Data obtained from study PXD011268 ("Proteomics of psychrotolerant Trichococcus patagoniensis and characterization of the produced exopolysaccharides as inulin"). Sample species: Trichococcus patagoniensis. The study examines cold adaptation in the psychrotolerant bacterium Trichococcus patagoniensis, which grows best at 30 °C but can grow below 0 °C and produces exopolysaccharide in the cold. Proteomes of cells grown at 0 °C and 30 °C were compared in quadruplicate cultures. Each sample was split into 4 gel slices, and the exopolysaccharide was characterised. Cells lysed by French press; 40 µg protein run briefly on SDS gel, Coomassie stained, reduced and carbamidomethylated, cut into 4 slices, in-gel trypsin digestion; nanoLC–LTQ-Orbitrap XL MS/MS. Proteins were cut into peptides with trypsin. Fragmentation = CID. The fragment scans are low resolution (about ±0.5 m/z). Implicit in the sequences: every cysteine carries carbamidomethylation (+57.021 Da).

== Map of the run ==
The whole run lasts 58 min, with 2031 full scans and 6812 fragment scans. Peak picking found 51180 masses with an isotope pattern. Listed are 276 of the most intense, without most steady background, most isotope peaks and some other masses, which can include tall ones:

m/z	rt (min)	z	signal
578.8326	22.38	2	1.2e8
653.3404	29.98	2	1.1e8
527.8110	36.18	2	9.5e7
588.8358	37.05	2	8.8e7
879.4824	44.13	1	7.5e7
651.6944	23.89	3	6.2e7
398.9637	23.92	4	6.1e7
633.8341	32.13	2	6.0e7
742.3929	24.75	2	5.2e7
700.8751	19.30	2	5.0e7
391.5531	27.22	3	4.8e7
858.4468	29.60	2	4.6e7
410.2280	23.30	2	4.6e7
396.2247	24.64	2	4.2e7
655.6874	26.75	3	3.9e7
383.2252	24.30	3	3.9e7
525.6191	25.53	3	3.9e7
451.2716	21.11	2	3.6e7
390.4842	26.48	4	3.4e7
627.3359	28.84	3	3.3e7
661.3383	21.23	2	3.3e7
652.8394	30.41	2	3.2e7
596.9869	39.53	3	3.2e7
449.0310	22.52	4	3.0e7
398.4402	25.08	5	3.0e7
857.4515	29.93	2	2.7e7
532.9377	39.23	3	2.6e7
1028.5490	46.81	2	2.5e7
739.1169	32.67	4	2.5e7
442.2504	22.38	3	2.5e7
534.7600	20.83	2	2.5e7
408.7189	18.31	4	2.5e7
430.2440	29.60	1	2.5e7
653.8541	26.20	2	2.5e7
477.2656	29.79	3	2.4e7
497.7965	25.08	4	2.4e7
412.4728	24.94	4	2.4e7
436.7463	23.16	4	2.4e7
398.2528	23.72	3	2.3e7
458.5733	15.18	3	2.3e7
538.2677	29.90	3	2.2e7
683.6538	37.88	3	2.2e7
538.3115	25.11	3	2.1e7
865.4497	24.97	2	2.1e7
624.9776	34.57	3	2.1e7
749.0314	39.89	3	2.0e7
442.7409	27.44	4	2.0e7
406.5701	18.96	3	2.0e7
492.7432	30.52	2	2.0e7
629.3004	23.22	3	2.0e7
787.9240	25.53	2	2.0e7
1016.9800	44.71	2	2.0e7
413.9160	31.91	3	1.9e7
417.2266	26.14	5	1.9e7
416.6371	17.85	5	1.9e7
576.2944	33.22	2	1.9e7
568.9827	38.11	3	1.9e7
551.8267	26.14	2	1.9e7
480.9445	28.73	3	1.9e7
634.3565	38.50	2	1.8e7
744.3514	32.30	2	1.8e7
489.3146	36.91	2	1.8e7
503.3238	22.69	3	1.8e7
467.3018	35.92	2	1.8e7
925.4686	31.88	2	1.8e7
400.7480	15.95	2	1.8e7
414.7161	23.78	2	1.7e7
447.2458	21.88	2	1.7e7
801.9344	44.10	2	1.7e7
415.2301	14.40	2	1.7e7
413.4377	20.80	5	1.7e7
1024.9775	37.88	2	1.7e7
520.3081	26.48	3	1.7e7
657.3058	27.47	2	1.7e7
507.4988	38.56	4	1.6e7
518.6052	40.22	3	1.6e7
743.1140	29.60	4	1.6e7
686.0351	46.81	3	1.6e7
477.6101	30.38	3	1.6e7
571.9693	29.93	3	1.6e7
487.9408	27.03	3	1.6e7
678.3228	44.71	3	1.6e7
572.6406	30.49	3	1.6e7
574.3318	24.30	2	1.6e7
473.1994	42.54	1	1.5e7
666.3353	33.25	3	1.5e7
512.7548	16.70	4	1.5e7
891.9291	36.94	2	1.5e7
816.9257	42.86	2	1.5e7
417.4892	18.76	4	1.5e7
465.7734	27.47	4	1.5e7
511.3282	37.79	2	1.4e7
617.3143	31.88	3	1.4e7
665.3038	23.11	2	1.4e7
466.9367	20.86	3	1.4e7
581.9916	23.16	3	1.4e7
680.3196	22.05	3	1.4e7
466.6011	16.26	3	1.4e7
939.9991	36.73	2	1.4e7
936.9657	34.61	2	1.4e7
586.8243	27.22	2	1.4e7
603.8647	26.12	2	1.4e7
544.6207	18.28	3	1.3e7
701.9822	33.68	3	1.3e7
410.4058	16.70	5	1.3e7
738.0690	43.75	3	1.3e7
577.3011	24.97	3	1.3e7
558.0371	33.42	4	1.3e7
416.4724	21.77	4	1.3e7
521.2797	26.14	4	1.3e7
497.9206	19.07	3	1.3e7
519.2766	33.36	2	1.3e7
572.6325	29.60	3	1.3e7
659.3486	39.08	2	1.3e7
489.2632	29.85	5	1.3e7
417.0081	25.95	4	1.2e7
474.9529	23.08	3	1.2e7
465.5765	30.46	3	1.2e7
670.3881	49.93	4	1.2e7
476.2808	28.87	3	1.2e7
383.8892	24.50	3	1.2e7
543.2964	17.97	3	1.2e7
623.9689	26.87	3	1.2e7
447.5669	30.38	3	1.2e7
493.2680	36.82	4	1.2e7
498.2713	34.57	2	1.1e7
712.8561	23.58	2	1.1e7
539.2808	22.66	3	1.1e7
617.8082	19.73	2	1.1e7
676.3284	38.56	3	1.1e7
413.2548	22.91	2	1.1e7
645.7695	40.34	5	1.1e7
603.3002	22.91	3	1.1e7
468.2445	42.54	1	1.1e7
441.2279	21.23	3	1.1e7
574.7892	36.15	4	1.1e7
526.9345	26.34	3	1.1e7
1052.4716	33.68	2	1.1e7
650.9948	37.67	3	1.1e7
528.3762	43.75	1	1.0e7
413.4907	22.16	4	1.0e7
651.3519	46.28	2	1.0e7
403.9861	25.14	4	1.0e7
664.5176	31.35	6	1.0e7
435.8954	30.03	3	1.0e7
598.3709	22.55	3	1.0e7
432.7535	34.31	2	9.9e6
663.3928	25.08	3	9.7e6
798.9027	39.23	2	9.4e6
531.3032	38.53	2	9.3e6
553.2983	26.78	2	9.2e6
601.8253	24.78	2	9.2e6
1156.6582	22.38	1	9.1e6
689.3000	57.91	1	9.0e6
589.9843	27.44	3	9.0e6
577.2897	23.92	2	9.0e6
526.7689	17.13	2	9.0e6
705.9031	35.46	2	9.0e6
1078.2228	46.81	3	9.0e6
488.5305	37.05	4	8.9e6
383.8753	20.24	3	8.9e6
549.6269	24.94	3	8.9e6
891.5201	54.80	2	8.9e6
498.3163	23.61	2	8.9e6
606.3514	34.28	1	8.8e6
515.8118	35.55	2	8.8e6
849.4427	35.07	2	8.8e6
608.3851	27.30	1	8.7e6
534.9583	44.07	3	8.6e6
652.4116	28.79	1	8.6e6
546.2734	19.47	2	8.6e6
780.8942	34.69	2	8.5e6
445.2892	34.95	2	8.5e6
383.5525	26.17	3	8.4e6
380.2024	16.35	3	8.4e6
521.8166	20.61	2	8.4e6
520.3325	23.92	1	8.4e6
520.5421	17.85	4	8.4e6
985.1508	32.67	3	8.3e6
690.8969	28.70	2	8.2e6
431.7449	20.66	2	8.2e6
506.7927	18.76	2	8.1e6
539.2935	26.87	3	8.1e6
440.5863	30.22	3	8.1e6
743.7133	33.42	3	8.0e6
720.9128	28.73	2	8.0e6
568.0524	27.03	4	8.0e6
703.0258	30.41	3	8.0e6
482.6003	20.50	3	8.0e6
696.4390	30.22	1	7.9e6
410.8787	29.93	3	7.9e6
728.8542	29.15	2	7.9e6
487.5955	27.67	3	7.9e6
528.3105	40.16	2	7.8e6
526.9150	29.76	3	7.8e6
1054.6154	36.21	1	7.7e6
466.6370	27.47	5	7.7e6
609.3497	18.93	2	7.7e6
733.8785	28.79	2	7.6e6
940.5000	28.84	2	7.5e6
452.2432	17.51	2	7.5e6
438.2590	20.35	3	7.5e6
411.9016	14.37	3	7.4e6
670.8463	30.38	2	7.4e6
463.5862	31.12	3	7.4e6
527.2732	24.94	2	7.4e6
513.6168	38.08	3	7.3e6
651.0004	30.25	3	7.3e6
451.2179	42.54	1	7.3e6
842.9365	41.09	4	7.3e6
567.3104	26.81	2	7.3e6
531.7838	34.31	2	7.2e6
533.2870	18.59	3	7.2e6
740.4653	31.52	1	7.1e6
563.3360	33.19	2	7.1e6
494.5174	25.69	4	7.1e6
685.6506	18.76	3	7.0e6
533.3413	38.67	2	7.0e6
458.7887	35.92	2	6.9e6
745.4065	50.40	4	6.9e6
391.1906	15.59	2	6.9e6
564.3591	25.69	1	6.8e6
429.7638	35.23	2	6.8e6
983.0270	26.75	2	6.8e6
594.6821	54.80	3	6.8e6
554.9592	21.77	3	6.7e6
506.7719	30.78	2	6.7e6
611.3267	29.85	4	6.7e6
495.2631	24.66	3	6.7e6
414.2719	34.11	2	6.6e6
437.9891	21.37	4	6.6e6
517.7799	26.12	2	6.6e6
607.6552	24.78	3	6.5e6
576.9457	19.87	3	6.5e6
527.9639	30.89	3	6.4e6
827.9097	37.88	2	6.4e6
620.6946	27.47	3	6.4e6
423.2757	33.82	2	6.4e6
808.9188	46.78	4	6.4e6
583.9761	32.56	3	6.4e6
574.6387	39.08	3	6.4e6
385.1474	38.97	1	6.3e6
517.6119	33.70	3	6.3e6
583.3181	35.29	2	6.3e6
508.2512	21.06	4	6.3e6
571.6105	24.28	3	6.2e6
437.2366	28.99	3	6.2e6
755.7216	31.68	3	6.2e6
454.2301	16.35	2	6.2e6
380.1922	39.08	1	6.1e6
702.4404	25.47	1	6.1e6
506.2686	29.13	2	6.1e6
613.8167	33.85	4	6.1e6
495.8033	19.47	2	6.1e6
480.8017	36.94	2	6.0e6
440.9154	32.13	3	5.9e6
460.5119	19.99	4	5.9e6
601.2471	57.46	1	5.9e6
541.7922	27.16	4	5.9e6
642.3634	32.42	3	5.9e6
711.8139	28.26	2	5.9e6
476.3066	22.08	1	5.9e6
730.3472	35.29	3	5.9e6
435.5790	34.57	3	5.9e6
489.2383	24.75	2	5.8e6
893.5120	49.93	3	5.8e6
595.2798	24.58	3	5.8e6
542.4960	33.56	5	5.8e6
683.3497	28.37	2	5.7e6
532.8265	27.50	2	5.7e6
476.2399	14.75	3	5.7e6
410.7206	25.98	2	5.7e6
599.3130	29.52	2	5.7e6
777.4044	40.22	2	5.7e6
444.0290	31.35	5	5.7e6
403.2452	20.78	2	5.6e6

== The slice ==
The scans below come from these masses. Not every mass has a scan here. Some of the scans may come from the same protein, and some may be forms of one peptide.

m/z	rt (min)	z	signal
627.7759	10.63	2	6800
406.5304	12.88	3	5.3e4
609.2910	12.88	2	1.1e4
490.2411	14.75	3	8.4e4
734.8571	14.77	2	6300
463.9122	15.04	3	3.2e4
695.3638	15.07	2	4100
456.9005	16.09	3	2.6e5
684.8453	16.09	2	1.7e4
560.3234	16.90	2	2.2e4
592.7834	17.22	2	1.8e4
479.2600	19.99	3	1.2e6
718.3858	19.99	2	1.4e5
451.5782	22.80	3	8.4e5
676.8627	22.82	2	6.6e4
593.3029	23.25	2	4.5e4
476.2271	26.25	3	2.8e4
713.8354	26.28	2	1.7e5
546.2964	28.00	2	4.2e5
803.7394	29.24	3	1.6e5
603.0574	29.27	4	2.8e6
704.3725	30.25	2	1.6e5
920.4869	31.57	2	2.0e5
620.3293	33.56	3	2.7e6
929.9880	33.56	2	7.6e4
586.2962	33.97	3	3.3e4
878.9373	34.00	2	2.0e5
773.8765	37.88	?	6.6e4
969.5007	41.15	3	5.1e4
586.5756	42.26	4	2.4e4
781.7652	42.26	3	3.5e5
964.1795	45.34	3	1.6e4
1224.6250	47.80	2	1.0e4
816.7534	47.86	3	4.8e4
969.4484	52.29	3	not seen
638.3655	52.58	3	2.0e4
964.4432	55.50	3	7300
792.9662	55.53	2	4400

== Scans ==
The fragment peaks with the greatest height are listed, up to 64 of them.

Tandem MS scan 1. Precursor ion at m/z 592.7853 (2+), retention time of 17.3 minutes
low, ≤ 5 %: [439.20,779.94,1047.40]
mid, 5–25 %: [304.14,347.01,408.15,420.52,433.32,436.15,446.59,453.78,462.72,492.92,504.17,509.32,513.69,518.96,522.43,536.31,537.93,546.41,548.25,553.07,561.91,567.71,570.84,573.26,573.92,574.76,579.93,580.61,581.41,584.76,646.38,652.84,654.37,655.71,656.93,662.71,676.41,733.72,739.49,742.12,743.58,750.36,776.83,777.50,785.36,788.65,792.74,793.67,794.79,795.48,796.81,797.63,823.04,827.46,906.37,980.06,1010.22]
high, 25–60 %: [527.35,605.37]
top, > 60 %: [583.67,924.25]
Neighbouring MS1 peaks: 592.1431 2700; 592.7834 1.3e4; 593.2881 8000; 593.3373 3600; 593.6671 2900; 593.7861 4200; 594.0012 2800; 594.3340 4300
Suggested sequence: IFM[Oxidation]TATAEER (confidence 0.99)
Peak labels: precursor-H2O++ (583.67); y8 (924.25); y5 (605.37); y7 (777.50); y4 (504.17); y8++ (462.72); y9++ (536.31); y6 (676.41); y8-H2O (906.37); b4 (509.32); y3 (433.32); y2 (304.14); b3 (408.15)

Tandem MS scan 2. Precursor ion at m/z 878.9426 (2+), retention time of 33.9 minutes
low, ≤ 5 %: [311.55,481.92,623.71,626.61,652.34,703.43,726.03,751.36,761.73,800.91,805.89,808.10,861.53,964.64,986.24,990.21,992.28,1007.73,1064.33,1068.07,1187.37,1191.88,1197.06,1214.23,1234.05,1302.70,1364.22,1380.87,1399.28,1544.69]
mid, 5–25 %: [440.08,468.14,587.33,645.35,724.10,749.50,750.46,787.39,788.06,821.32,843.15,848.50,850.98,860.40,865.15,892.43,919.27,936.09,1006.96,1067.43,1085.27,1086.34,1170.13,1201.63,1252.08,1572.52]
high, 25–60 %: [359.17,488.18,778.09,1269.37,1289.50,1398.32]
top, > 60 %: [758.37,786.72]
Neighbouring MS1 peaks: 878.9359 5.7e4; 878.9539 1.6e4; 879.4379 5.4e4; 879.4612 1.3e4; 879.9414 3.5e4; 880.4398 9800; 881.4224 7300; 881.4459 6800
Suggested sequence: AIGPEPWNAAYVEPSR (confidence 0.99)
Peak labels: y14++ (786.72); y13++ (758.37); b13 (1398.32); b12 (1269.37); y11 (1289.50); y4 (488.18); y14-H2O++ (778.09); y3 (359.17); y5 (587.33); b5 (468.14); y13-H2O++ (749.50); y8 (892.43); b9 (936.09); y11++ (645.35); y14 (1572.52); y7 (821.32); b8 (865.15); a5 (440.08); b9-NH3 (919.27); b13 isotope (1399.28)

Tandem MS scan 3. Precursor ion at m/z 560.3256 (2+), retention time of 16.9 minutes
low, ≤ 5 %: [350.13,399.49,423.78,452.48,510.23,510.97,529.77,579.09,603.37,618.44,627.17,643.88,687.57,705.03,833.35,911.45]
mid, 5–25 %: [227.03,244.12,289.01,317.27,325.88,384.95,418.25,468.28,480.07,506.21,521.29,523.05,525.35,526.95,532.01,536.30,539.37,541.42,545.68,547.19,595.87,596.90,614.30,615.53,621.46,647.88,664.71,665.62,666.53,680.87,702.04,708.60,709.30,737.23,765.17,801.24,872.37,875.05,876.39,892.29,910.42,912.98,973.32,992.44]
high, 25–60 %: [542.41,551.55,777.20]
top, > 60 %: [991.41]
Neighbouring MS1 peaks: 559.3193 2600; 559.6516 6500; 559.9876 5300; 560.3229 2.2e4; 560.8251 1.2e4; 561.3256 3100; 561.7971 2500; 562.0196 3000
Suggested sequence: KDVYPVVATK (confidence 0.99)
Peak labels: y9 (991.41); precursor-H2O++ (551.55); y7 (777.20); y6 (614.30); b9 (973.32); b6 (702.04); b2 (244.12); y8 (876.39); y9 isotope (992.44); b3-NH3 (325.88); b2-NH3 (227.03); y4 (418.25); b4 (506.21); b8 (872.37); b7 (801.24); b5 (603.37)

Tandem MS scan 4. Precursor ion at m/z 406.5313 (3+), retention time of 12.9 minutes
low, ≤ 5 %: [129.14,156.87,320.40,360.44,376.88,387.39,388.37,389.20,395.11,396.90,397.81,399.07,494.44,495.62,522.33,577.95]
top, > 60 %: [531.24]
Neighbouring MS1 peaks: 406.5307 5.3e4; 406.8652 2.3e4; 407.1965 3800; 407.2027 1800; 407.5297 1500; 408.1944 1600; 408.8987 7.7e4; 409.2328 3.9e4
Suggested sequence: GVASHGMICSAK (confidence 0.90)
Peak labels: y10++ (531.24); y9++ (495.62); b2 (156.87)

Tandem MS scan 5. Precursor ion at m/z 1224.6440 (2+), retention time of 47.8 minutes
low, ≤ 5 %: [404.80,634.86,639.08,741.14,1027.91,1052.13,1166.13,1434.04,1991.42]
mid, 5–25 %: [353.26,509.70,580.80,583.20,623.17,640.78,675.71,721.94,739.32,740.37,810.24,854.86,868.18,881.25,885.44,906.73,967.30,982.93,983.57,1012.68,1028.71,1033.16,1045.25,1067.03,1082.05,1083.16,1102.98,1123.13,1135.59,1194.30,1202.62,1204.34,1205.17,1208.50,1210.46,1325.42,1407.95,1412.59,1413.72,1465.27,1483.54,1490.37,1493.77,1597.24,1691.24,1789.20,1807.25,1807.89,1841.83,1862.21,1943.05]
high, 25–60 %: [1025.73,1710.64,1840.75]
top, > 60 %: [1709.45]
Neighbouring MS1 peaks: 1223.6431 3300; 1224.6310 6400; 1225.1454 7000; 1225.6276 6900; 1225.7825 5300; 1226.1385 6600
Suggested sequence: VANLPIMPEASVPDEIWQVDPK (confidence 0.90)
Peak labels: y15 (1709.45); y15 isotope (1710.64); y18++ (1025.73); y16 (1840.75); b12-H2O (1204.34); b7 (739.32); b12-H2O isotope (1205.17); y10-H2O (1208.50); y11 (1325.42); y13 (1483.54); y16 isotope (1841.83); y7-NH3 (868.18); b7 isotope (740.37); y7 (885.44); y12 (1412.59); y12 isotope (1413.72); y21-H2O++ (1166.13)

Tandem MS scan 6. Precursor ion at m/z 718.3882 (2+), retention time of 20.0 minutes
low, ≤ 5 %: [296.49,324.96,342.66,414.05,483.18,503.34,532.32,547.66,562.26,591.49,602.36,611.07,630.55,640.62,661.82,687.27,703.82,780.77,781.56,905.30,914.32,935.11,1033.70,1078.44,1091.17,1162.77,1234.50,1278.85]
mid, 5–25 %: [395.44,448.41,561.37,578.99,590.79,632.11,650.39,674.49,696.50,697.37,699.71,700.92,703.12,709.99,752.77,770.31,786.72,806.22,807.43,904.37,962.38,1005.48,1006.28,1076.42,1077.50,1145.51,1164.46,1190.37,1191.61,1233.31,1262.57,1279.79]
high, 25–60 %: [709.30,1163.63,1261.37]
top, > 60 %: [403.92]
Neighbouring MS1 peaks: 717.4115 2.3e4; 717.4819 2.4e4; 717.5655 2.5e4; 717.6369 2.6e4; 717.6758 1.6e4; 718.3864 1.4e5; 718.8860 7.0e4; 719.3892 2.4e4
Suggested sequence: GVVSATDRAGYLAR (confidence 0.99)
Peak labels: y7++ (403.92); b13 (1261.37); precursor-H2O++ (709.30); precursor-NH3++ (709.99); b13 isotope (1262.57); b11 (1077.50); y6 (650.39); y6-H2O (632.11); y10-NH3 (1076.42); y7 (806.22); y8-NH3 (904.37); b12 (1190.37); y11++ (590.79); y5 (578.99); b11 isotope (1078.44); b10 (914.32); y8-NH3 isotope (905.30); b4-H2O (324.96); b5 (414.05)

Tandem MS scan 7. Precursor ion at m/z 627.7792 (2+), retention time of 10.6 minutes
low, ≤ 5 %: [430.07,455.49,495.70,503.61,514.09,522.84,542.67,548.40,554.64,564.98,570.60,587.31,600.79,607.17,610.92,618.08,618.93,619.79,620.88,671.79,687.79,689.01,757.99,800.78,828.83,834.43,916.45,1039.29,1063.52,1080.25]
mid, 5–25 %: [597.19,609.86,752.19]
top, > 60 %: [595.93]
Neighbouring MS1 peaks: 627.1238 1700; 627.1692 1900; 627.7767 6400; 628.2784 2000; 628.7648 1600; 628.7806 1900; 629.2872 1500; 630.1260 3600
Suggested sequence: M[Oxidation]ESAMEGTNIR (confidence 0.50); else MESAM[Oxidation]EGTNIR (confidence 0.40)
Peak labels (top candidate): b7 (752.19); precursor-H2O++ (618.93)

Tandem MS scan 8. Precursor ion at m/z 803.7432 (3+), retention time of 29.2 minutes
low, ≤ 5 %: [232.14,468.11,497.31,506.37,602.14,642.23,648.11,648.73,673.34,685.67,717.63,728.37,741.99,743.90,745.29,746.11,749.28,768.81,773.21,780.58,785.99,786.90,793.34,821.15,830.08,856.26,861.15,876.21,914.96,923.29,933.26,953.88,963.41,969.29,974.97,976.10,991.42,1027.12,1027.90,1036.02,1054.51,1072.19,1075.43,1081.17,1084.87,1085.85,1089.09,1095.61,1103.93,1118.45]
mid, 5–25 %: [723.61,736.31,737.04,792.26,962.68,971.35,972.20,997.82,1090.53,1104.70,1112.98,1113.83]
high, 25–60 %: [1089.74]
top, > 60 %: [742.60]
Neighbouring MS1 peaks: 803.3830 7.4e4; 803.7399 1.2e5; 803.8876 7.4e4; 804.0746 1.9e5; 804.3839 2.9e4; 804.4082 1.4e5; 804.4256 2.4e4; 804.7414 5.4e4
Against scan 2, the neutral mass is about 652.34 Da heavier. Shifted by that mass, divided by the ion's charge: scan 2's y11++ to 971.35 (y17++ here), y13++ to 1084.87 (y19++ here), y14++ to 1112.98 (y20++ here).
Suggested sequence: AIGPEPWNAAYVEPSRRPADGR (confidence 0.99)
Peak labels: y20+++ (742.60); b20++ (1089.74); y19+++ (723.61); y17-H2O++ (962.68); y20++ (1112.98); y17++ (971.35); y19++ (1084.87); y17+++ (648.11); y9++ (506.37); y2 (232.14); y18++ (1036.02)

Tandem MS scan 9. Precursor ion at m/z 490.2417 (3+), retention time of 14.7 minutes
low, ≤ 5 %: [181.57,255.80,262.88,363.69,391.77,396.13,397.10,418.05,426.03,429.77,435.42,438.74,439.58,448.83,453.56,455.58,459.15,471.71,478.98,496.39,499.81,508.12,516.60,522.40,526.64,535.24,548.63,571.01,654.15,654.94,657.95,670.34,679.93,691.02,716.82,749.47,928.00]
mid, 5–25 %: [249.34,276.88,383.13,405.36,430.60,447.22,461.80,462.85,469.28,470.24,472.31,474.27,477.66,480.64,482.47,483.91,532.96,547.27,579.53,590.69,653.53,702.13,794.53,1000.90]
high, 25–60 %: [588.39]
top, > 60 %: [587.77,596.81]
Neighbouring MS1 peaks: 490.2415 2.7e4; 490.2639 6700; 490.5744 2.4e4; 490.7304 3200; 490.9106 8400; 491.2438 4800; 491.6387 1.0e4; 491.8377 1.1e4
Suggested sequence: YIQM[Oxidation]KLEENER (confidence 0.99)
Peak labels: y9++ (596.81); y9-H2O++ (587.77); b4++ or b2 (276.88); y10++ (653.53); a2 (249.34); y8++ (532.96); b7++ (461.80); b3 (405.36); y4 (547.27); b4-NH3 (535.24)

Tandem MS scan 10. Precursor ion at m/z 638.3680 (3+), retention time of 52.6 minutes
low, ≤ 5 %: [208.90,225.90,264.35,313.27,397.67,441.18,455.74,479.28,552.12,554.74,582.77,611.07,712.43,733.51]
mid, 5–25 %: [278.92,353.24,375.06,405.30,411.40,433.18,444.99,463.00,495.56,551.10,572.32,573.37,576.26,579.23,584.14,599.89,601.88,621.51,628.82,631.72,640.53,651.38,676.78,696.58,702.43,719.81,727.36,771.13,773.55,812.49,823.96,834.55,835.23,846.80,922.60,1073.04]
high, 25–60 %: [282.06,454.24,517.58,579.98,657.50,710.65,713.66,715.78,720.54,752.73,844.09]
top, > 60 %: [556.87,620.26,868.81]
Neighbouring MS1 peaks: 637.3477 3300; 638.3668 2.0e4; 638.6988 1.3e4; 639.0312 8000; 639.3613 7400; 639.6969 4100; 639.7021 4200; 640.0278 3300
Suggested sequence: no confident match

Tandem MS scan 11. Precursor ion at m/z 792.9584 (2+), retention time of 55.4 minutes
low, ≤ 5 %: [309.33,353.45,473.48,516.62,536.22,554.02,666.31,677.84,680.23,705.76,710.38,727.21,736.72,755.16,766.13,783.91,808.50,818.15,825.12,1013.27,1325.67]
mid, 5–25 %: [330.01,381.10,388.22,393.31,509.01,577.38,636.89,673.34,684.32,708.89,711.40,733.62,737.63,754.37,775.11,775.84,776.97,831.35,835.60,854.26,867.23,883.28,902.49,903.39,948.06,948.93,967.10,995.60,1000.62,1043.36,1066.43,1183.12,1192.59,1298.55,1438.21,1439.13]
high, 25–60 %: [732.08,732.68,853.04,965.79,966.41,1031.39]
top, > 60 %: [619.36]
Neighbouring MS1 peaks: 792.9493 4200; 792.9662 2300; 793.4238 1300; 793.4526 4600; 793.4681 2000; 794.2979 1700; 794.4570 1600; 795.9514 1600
Suggested sequence: GVLNGIEAVLPEFVK (confidence 0.99)
Peak labels: y5 (619.36); b10 (966.41); y9 (1031.39); y6 (732.08); y8 (902.49); y7 (831.35); y3 (393.31); b8 (754.37); y8 isotope (903.39); b12 (1192.59); y12-NH3 (1298.55); b6-H2O (536.22); b7-NH3 (666.31); precursor-H2O++ (783.91)

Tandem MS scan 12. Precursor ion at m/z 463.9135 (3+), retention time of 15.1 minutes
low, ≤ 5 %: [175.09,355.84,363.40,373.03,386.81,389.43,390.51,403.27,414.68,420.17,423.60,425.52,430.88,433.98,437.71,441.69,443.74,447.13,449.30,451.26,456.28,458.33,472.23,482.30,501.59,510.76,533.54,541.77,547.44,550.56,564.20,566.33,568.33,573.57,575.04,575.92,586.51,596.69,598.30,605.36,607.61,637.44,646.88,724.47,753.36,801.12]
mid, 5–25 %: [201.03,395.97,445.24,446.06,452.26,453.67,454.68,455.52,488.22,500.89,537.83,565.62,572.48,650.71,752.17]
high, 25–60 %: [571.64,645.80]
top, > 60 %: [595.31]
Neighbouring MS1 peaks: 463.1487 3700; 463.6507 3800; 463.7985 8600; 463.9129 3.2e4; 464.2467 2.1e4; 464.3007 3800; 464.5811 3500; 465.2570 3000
Suggested sequence: VTDVTKIEDNQK (confidence 0.99)
Peak labels: y10++ (595.31); y11++ (645.80); y9++ (537.83); b2 (201.03)

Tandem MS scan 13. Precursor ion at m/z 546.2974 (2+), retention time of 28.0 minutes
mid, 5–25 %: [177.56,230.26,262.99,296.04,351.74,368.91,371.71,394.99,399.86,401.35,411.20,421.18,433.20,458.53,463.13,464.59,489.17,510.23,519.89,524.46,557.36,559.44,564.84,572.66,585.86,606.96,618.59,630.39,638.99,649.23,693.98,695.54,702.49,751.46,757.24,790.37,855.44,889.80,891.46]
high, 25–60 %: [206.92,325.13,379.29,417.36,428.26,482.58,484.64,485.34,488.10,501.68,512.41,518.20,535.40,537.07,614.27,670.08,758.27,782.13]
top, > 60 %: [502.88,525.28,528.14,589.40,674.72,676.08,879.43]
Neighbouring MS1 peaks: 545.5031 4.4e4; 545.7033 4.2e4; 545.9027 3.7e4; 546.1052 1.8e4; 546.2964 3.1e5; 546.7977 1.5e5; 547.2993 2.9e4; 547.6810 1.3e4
Suggested sequence: not identified

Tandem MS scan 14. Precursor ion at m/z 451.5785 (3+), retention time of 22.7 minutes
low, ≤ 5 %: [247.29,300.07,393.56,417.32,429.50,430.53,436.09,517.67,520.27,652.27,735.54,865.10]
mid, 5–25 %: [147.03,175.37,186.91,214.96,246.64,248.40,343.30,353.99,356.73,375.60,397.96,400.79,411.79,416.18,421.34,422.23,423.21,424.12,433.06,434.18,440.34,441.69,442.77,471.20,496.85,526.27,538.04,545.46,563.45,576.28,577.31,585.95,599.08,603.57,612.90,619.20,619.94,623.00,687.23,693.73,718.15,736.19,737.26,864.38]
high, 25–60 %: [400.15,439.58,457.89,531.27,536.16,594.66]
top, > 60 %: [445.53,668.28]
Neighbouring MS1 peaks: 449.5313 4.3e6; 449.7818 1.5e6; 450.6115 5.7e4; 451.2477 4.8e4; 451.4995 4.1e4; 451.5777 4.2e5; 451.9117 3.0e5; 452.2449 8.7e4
Suggested sequence: QYFDSIKQPVK (confidence 0.99)
Peak labels: precursor-H2O+++ (445.53); y9++ (531.27); y7++ (400.15); y8++ (457.89); b4-H2O (536.16); b7++ (441.69); b3-NH3 (422.23); a4 (526.27); y1 (147.03); b7-H2O (864.38); y10++ (612.90); y3 (343.30); y6++ (356.73); y4 (471.20)

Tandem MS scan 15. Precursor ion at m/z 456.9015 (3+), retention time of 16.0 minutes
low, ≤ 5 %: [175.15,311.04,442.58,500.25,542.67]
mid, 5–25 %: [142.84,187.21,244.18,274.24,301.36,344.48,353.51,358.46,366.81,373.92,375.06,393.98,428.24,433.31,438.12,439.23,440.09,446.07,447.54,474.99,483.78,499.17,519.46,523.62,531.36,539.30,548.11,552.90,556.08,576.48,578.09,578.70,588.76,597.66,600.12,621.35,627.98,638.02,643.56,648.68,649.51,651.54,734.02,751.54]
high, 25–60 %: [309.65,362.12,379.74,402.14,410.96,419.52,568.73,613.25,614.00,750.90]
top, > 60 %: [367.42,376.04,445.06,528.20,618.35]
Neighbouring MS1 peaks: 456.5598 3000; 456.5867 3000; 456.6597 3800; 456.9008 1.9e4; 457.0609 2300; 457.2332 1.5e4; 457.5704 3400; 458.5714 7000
Suggested sequence: TLHDNGLSEQVR (confidence 0.99)
Peak labels: y5 (618.35); b7++ (376.04); y3 (402.14); y5++ (309.65); a4 (439.23); y4 (531.36); y10++ (578.09); b10++ (548.11); b10-H2O++ (539.30); y2 (274.24); b11++ (597.66); a2 (187.21); y1 (175.15)

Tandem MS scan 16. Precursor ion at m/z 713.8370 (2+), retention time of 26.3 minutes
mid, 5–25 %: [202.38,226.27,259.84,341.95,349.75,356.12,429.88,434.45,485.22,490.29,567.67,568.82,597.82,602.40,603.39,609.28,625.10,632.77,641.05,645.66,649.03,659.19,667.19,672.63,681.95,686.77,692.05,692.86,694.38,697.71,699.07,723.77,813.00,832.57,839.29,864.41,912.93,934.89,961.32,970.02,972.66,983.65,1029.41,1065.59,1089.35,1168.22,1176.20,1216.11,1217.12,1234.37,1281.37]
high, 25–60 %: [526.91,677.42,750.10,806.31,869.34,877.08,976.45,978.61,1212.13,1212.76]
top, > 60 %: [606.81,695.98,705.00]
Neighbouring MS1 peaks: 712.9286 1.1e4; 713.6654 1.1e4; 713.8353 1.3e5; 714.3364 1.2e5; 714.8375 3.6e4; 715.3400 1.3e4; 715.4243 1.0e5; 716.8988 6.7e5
Suggested sequence: ITFSTAENEMQR (confidence 0.99)
Peak labels: y10++ (606.81); precursor-H2O++ (705.00); y7 (877.08); y8 (978.61); y6 (806.31); y5 (677.42); b9-NH3 (976.45); b6-H2O (603.39); y5-H2O (659.19); b11-H2O (1234.37); y9 (1065.59); y8-NH3 (961.32); b8 (864.41)

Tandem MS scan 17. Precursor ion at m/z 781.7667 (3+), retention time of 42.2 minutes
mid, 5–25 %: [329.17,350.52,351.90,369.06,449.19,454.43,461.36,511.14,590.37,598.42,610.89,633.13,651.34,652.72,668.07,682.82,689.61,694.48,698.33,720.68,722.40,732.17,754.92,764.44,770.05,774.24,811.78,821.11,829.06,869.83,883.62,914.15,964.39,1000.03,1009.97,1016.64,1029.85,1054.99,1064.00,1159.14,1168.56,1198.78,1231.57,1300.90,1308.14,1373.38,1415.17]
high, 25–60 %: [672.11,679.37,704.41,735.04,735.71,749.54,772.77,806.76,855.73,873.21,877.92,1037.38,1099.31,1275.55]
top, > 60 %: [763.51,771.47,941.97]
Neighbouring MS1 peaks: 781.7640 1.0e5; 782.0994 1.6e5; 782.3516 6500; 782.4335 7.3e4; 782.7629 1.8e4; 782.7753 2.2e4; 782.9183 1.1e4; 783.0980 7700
Suggested sequence: SKIIGIDLGTTNSAVAVLEGGEAK (confidence 0.90)
Peak labels: b19++ (941.97); b16++ (771.47); y9 (873.21); b18++ (877.92); b11 or b23++ (1099.31); b15++ (735.71); b17++ (821.11); b3 (329.17); b9++ (449.19); b17-H2O++ (811.78)

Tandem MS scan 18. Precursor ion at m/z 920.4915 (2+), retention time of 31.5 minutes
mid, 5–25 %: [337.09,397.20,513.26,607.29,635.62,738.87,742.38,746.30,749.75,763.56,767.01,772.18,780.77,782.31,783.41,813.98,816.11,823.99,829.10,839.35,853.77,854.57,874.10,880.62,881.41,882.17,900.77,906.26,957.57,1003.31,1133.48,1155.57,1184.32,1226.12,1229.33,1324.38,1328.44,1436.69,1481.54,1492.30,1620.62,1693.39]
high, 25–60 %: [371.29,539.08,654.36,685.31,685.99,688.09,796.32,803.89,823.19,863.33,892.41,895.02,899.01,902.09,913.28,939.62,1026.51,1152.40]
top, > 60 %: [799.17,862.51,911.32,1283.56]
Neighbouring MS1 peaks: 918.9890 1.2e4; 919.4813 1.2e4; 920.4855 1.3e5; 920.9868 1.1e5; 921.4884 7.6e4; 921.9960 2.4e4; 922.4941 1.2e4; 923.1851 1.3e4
Suggested sequence: ELQDAQEIPNETIVIK (confidence 0.99)
Peak labels: precursor-H2O++ (911.32); y14++ (799.17); y11 (1283.56); y9 (1026.51); b5-H2O (539.08); b7-H2O (796.32); y8 (913.28); b3 (371.29); b6 (685.31); y10 (1155.57); b13 (1481.54)

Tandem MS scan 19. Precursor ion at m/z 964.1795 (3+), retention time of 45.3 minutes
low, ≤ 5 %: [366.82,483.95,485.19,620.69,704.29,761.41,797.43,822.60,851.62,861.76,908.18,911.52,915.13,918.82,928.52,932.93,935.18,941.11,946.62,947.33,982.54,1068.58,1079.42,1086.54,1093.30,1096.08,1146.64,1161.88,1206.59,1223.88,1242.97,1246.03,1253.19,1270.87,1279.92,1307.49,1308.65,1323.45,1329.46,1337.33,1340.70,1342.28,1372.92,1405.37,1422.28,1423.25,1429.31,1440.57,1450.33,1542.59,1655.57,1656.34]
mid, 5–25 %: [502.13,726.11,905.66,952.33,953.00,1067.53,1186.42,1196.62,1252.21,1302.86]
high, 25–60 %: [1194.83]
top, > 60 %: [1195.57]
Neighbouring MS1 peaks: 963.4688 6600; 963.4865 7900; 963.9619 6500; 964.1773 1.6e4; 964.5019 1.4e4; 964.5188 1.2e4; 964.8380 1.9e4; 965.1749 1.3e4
Suggested sequence: ASQTNPTGGILEEAAPIHVSNIMLIDAK (confidence 0.99)
Peak labels: y23++ (1195.57); y24++ (1252.21); y25++ (1302.86); y13++ (726.11); b5 (502.13); y20++ (1067.53); y22++ (1146.64); y18++ (982.54); b5-NH3 (485.19); y10-NH3 (1086.54); y14++ (761.41); y21++ (1096.08); b26++ (1337.33); b25++ (1279.92); y16++ (861.76)

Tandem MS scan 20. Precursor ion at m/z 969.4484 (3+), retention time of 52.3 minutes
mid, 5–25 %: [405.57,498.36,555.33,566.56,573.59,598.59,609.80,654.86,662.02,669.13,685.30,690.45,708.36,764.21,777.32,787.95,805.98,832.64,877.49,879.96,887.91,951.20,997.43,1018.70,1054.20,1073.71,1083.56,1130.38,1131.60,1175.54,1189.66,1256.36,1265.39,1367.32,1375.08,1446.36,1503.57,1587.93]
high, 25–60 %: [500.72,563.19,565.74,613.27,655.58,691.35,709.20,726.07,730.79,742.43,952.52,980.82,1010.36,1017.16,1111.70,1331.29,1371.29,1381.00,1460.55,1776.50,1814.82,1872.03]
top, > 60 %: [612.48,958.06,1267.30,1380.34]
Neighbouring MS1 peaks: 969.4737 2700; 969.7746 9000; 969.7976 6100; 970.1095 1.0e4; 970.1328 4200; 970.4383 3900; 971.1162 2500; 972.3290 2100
Suggested sequence: MIQALQNFWADQGCLLM[Oxidation]QSYDTEK (confidence 0.99)
Peak labels: y21++ (1267.30); b23++ (1380.34); y22++ (1331.29); y12 (1460.55); y18++ (1111.70); y6 (742.43); b15 (1776.50); y8 (1017.16); y16++ (980.82); y9++ (565.74); y12++ (730.79); b14++ (832.64); b15-H2O++ (879.96); b13 (1503.57); b17++ (1018.70); b6 (685.30); y19++ or a10 (1175.54); y17++ (1054.20); b21++ (1265.39); y15++ (887.91); y9 (1130.38)

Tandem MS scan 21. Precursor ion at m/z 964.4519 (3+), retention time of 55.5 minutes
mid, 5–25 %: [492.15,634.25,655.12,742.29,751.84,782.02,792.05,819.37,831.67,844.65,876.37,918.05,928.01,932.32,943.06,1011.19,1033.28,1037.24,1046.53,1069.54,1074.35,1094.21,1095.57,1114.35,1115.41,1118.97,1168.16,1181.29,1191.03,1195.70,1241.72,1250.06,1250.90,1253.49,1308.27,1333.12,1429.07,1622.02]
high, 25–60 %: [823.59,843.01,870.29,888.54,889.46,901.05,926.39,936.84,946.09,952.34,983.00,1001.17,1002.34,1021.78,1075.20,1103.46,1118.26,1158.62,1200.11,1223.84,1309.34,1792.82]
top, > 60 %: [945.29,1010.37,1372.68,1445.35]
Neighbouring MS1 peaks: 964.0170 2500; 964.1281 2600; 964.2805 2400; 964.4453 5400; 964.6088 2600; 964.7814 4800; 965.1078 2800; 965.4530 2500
Suggested sequence: MIQALQNFWADQGCLLMQSYDTEK with an M+1 precursor (confidence 0.90)
Peak labels: b16++ (945.29); b23++ (1372.68); y7 (870.29); b15++ (888.54); y8 (1001.17); b18++ (1075.20); y18++ (1103.46); y20++ (1223.84); b20++ (1200.11); b19++ (1118.26); y17++ (1046.53); b9-NH3 (1115.41); b22++ (1308.27); b20-H2O++ (1191.03); y5 (655.12); y14++ (844.65); y9 (1114.35); y6 (742.29); y4 (492.15)

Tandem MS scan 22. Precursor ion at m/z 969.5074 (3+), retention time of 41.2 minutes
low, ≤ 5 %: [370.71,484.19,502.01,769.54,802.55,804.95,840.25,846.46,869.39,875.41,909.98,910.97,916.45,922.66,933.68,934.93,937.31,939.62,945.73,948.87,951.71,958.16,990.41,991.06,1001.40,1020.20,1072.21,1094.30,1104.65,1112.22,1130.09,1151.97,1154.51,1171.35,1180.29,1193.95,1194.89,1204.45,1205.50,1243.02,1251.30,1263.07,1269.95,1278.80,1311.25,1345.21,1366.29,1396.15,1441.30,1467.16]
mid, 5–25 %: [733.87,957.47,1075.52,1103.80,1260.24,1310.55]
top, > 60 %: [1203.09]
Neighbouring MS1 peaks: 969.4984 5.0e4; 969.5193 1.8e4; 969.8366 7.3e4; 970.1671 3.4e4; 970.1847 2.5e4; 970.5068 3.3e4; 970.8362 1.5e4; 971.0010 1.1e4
Relative to scan 19, this peptide measures about 15.98 Da heavier. Shared peaks include scan 19's b5. Moved by the same mass, divided by the ion's charge: scan 19's b26++ to 1345.21, y13++ to 733.87, y18++ to 990.41, y20++ to 1075.52, y21++ to 1103.80.
Suggested sequence: ASQTNPTGGILEEAAPIHVSNIM[Oxidation]LIDAK (confidence 0.99)
Peak labels: y23++ (1203.09); y24++ (1260.24); y13++ (733.87); y20++ (1075.52); y21++ (1103.80); y25++ (1310.55); y18++ (990.41); y8-NH3 (916.45); b26++ (1345.21); y17++ (933.68); b5 (502.01); y23-H2O++ (1193.95); y9 (1020.20); y22++ (1154.51)

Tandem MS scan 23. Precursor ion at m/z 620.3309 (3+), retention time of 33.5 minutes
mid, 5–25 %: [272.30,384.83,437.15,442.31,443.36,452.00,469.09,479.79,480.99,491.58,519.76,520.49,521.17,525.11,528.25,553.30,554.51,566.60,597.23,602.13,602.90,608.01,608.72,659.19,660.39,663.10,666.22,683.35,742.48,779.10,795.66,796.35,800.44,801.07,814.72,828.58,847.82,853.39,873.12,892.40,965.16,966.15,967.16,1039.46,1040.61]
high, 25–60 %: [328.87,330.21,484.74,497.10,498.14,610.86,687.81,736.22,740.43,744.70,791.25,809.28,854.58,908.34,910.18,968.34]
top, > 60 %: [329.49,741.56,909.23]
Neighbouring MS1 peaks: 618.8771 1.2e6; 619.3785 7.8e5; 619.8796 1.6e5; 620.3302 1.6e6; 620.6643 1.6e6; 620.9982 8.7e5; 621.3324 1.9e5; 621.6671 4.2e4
Suggested sequence: QIENGLVHPAYDYVLK (confidence 0.99)
Peak labels: y8 (968.34); y13+++ (497.10); y12++ (687.81); y14++ (809.28); y8++ (484.74); y10++ or b11-H2O++ (602.90); y6 or b14++ (800.44); y9++ (553.30); y7-H2O (853.39)

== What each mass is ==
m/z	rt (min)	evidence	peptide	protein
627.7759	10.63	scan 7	M[Oxidation]ESAMEGTNIR (site uncertain)	NADP-dependent 3-hydroxy acid dehydrogenase YdfG (A0A2T5IIW0)
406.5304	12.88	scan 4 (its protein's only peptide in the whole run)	GVASHGMICSAK	tRNA-binding protein (A0A2T5IQW1) (rests on one peptide)
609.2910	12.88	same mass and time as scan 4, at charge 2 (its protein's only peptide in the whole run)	GVASHGMICSAK	tRNA-binding protein (A0A2T5IQW1) (rests on one peptide)
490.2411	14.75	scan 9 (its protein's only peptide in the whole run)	YIQM[Oxidation]KLEENER	atpD (rests on one peptide)
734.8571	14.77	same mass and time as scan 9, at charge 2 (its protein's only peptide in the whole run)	YIQM[Oxidation]KLEENER	atpD (rests on one peptide)
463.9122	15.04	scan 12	VTDVTKIEDNQK	NADP-dependent 3-hydroxy acid dehydrogenase YdfG (A0A2T5IIW0)
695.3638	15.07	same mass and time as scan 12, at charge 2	VTDVTKIEDNQK	NADP-dependent 3-hydroxy acid dehydrogenase YdfG (A0A2T5IIW0)
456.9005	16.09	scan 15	TLHDNGLSEQVR	hisG
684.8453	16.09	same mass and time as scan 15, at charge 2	TLHDNGLSEQVR	hisG
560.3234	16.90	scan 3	KDVYPVVATK	hisG
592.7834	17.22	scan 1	IFM[Oxidation]TATAEER	cmk
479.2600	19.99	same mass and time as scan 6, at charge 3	GVVSATDRAGYLAR	glyQ
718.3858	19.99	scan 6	GVVSATDRAGYLAR	glyQ
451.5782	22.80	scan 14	QYFDSIKQPVK	hisG
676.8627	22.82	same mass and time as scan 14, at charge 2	QYFDSIKQPVK	hisG
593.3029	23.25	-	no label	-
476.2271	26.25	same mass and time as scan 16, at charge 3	ITFSTAENEMQR	cmk
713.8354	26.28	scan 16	ITFSTAENEMQR	cmk
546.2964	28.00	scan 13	no label	-
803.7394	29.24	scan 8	AIGPEPWNAAYVEPSRRPADGR	glyQ
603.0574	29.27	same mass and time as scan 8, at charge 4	AIGPEPWNAAYVEPSRRPADGR	glyQ
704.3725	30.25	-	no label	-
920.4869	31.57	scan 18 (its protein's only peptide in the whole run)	ELQDAQEIPNETIVIK	Trehalose operon repressor (A0A2T5III5) (rests on one peptide)
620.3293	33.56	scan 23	QIENGLVHPAYDYVLK	glyQ
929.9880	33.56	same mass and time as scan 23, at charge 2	QIENGLVHPAYDYVLK	glyQ
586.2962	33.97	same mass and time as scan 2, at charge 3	AIGPEPWNAAYVEPSR	glyQ
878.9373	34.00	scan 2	AIGPEPWNAAYVEPSR	glyQ
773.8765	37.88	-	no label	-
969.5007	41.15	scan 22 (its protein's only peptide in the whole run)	ASQTNPTGGILEEAAPIHVSNIM[Oxidation]LIDAK	rplX (rests on one peptide)
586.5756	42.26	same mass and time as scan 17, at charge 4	SKIIGIDLGTTNSAVAVLEGGEAK	dnaK
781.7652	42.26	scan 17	SKIIGIDLGTTNSAVAVLEGGEAK	dnaK
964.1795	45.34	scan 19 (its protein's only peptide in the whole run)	ASQTNPTGGILEEAAPIHVSNIMLIDAK	rplX (rests on one peptide)
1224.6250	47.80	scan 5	VANLPIMPEASVPDEIWQVDPK	Putative pyruvate, phosphate dikinase regulatory protein (A0A2T5IKC6)
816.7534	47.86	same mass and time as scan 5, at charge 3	VANLPIMPEASVPDEIWQVDPK	Putative pyruvate, phosphate dikinase regulatory protein (A0A2T5IKC6)
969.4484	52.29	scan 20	MIQALQNFWADQGCLLM[Oxidation]QSYDTEK	glyQ
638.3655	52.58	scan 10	no label	-
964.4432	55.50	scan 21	MIQALQNFWADQGCLLMQSYDTEK with an M+1 precursor	glyQ
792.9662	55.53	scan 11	GVLNGIEAVLPEFVK	NADP-dependent 3-hydroxy acid dehydrogenase YdfG (A0A2T5IIW0)

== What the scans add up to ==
- Scans 1 and 16: 2 peptides of Cytidylate kinase (cmk, A0A2T5ILL2). These scans cover residues 67-78 and 144-153 of its 230 residues.
- Scans 2, 6, 8, 20, 21 and 23: 5 peptides of Glycine--tRNA ligase alpha subunit (glyQ, A0A2T5IKB3). These scans cover residues 10-33, 46-67, 227-242 and 254-267 of its 303 residues.
- Scans 3, 14 and 15: 3 peptides of ATP phosphoribosyltransferase (hisG, A0A2T5IDA8). These scans cover residues 102-111, 118-128 and 157-168 of its 205 residues.
- Scans 7, 11 and 12: 3 peptides of NADP-dependent 3-hydroxy acid dehydrogenase YdfG (C8U37_11238, A0A2T5IIW0). These scans cover residues 60-71, 116-130 and 170-180 of its 248 residues.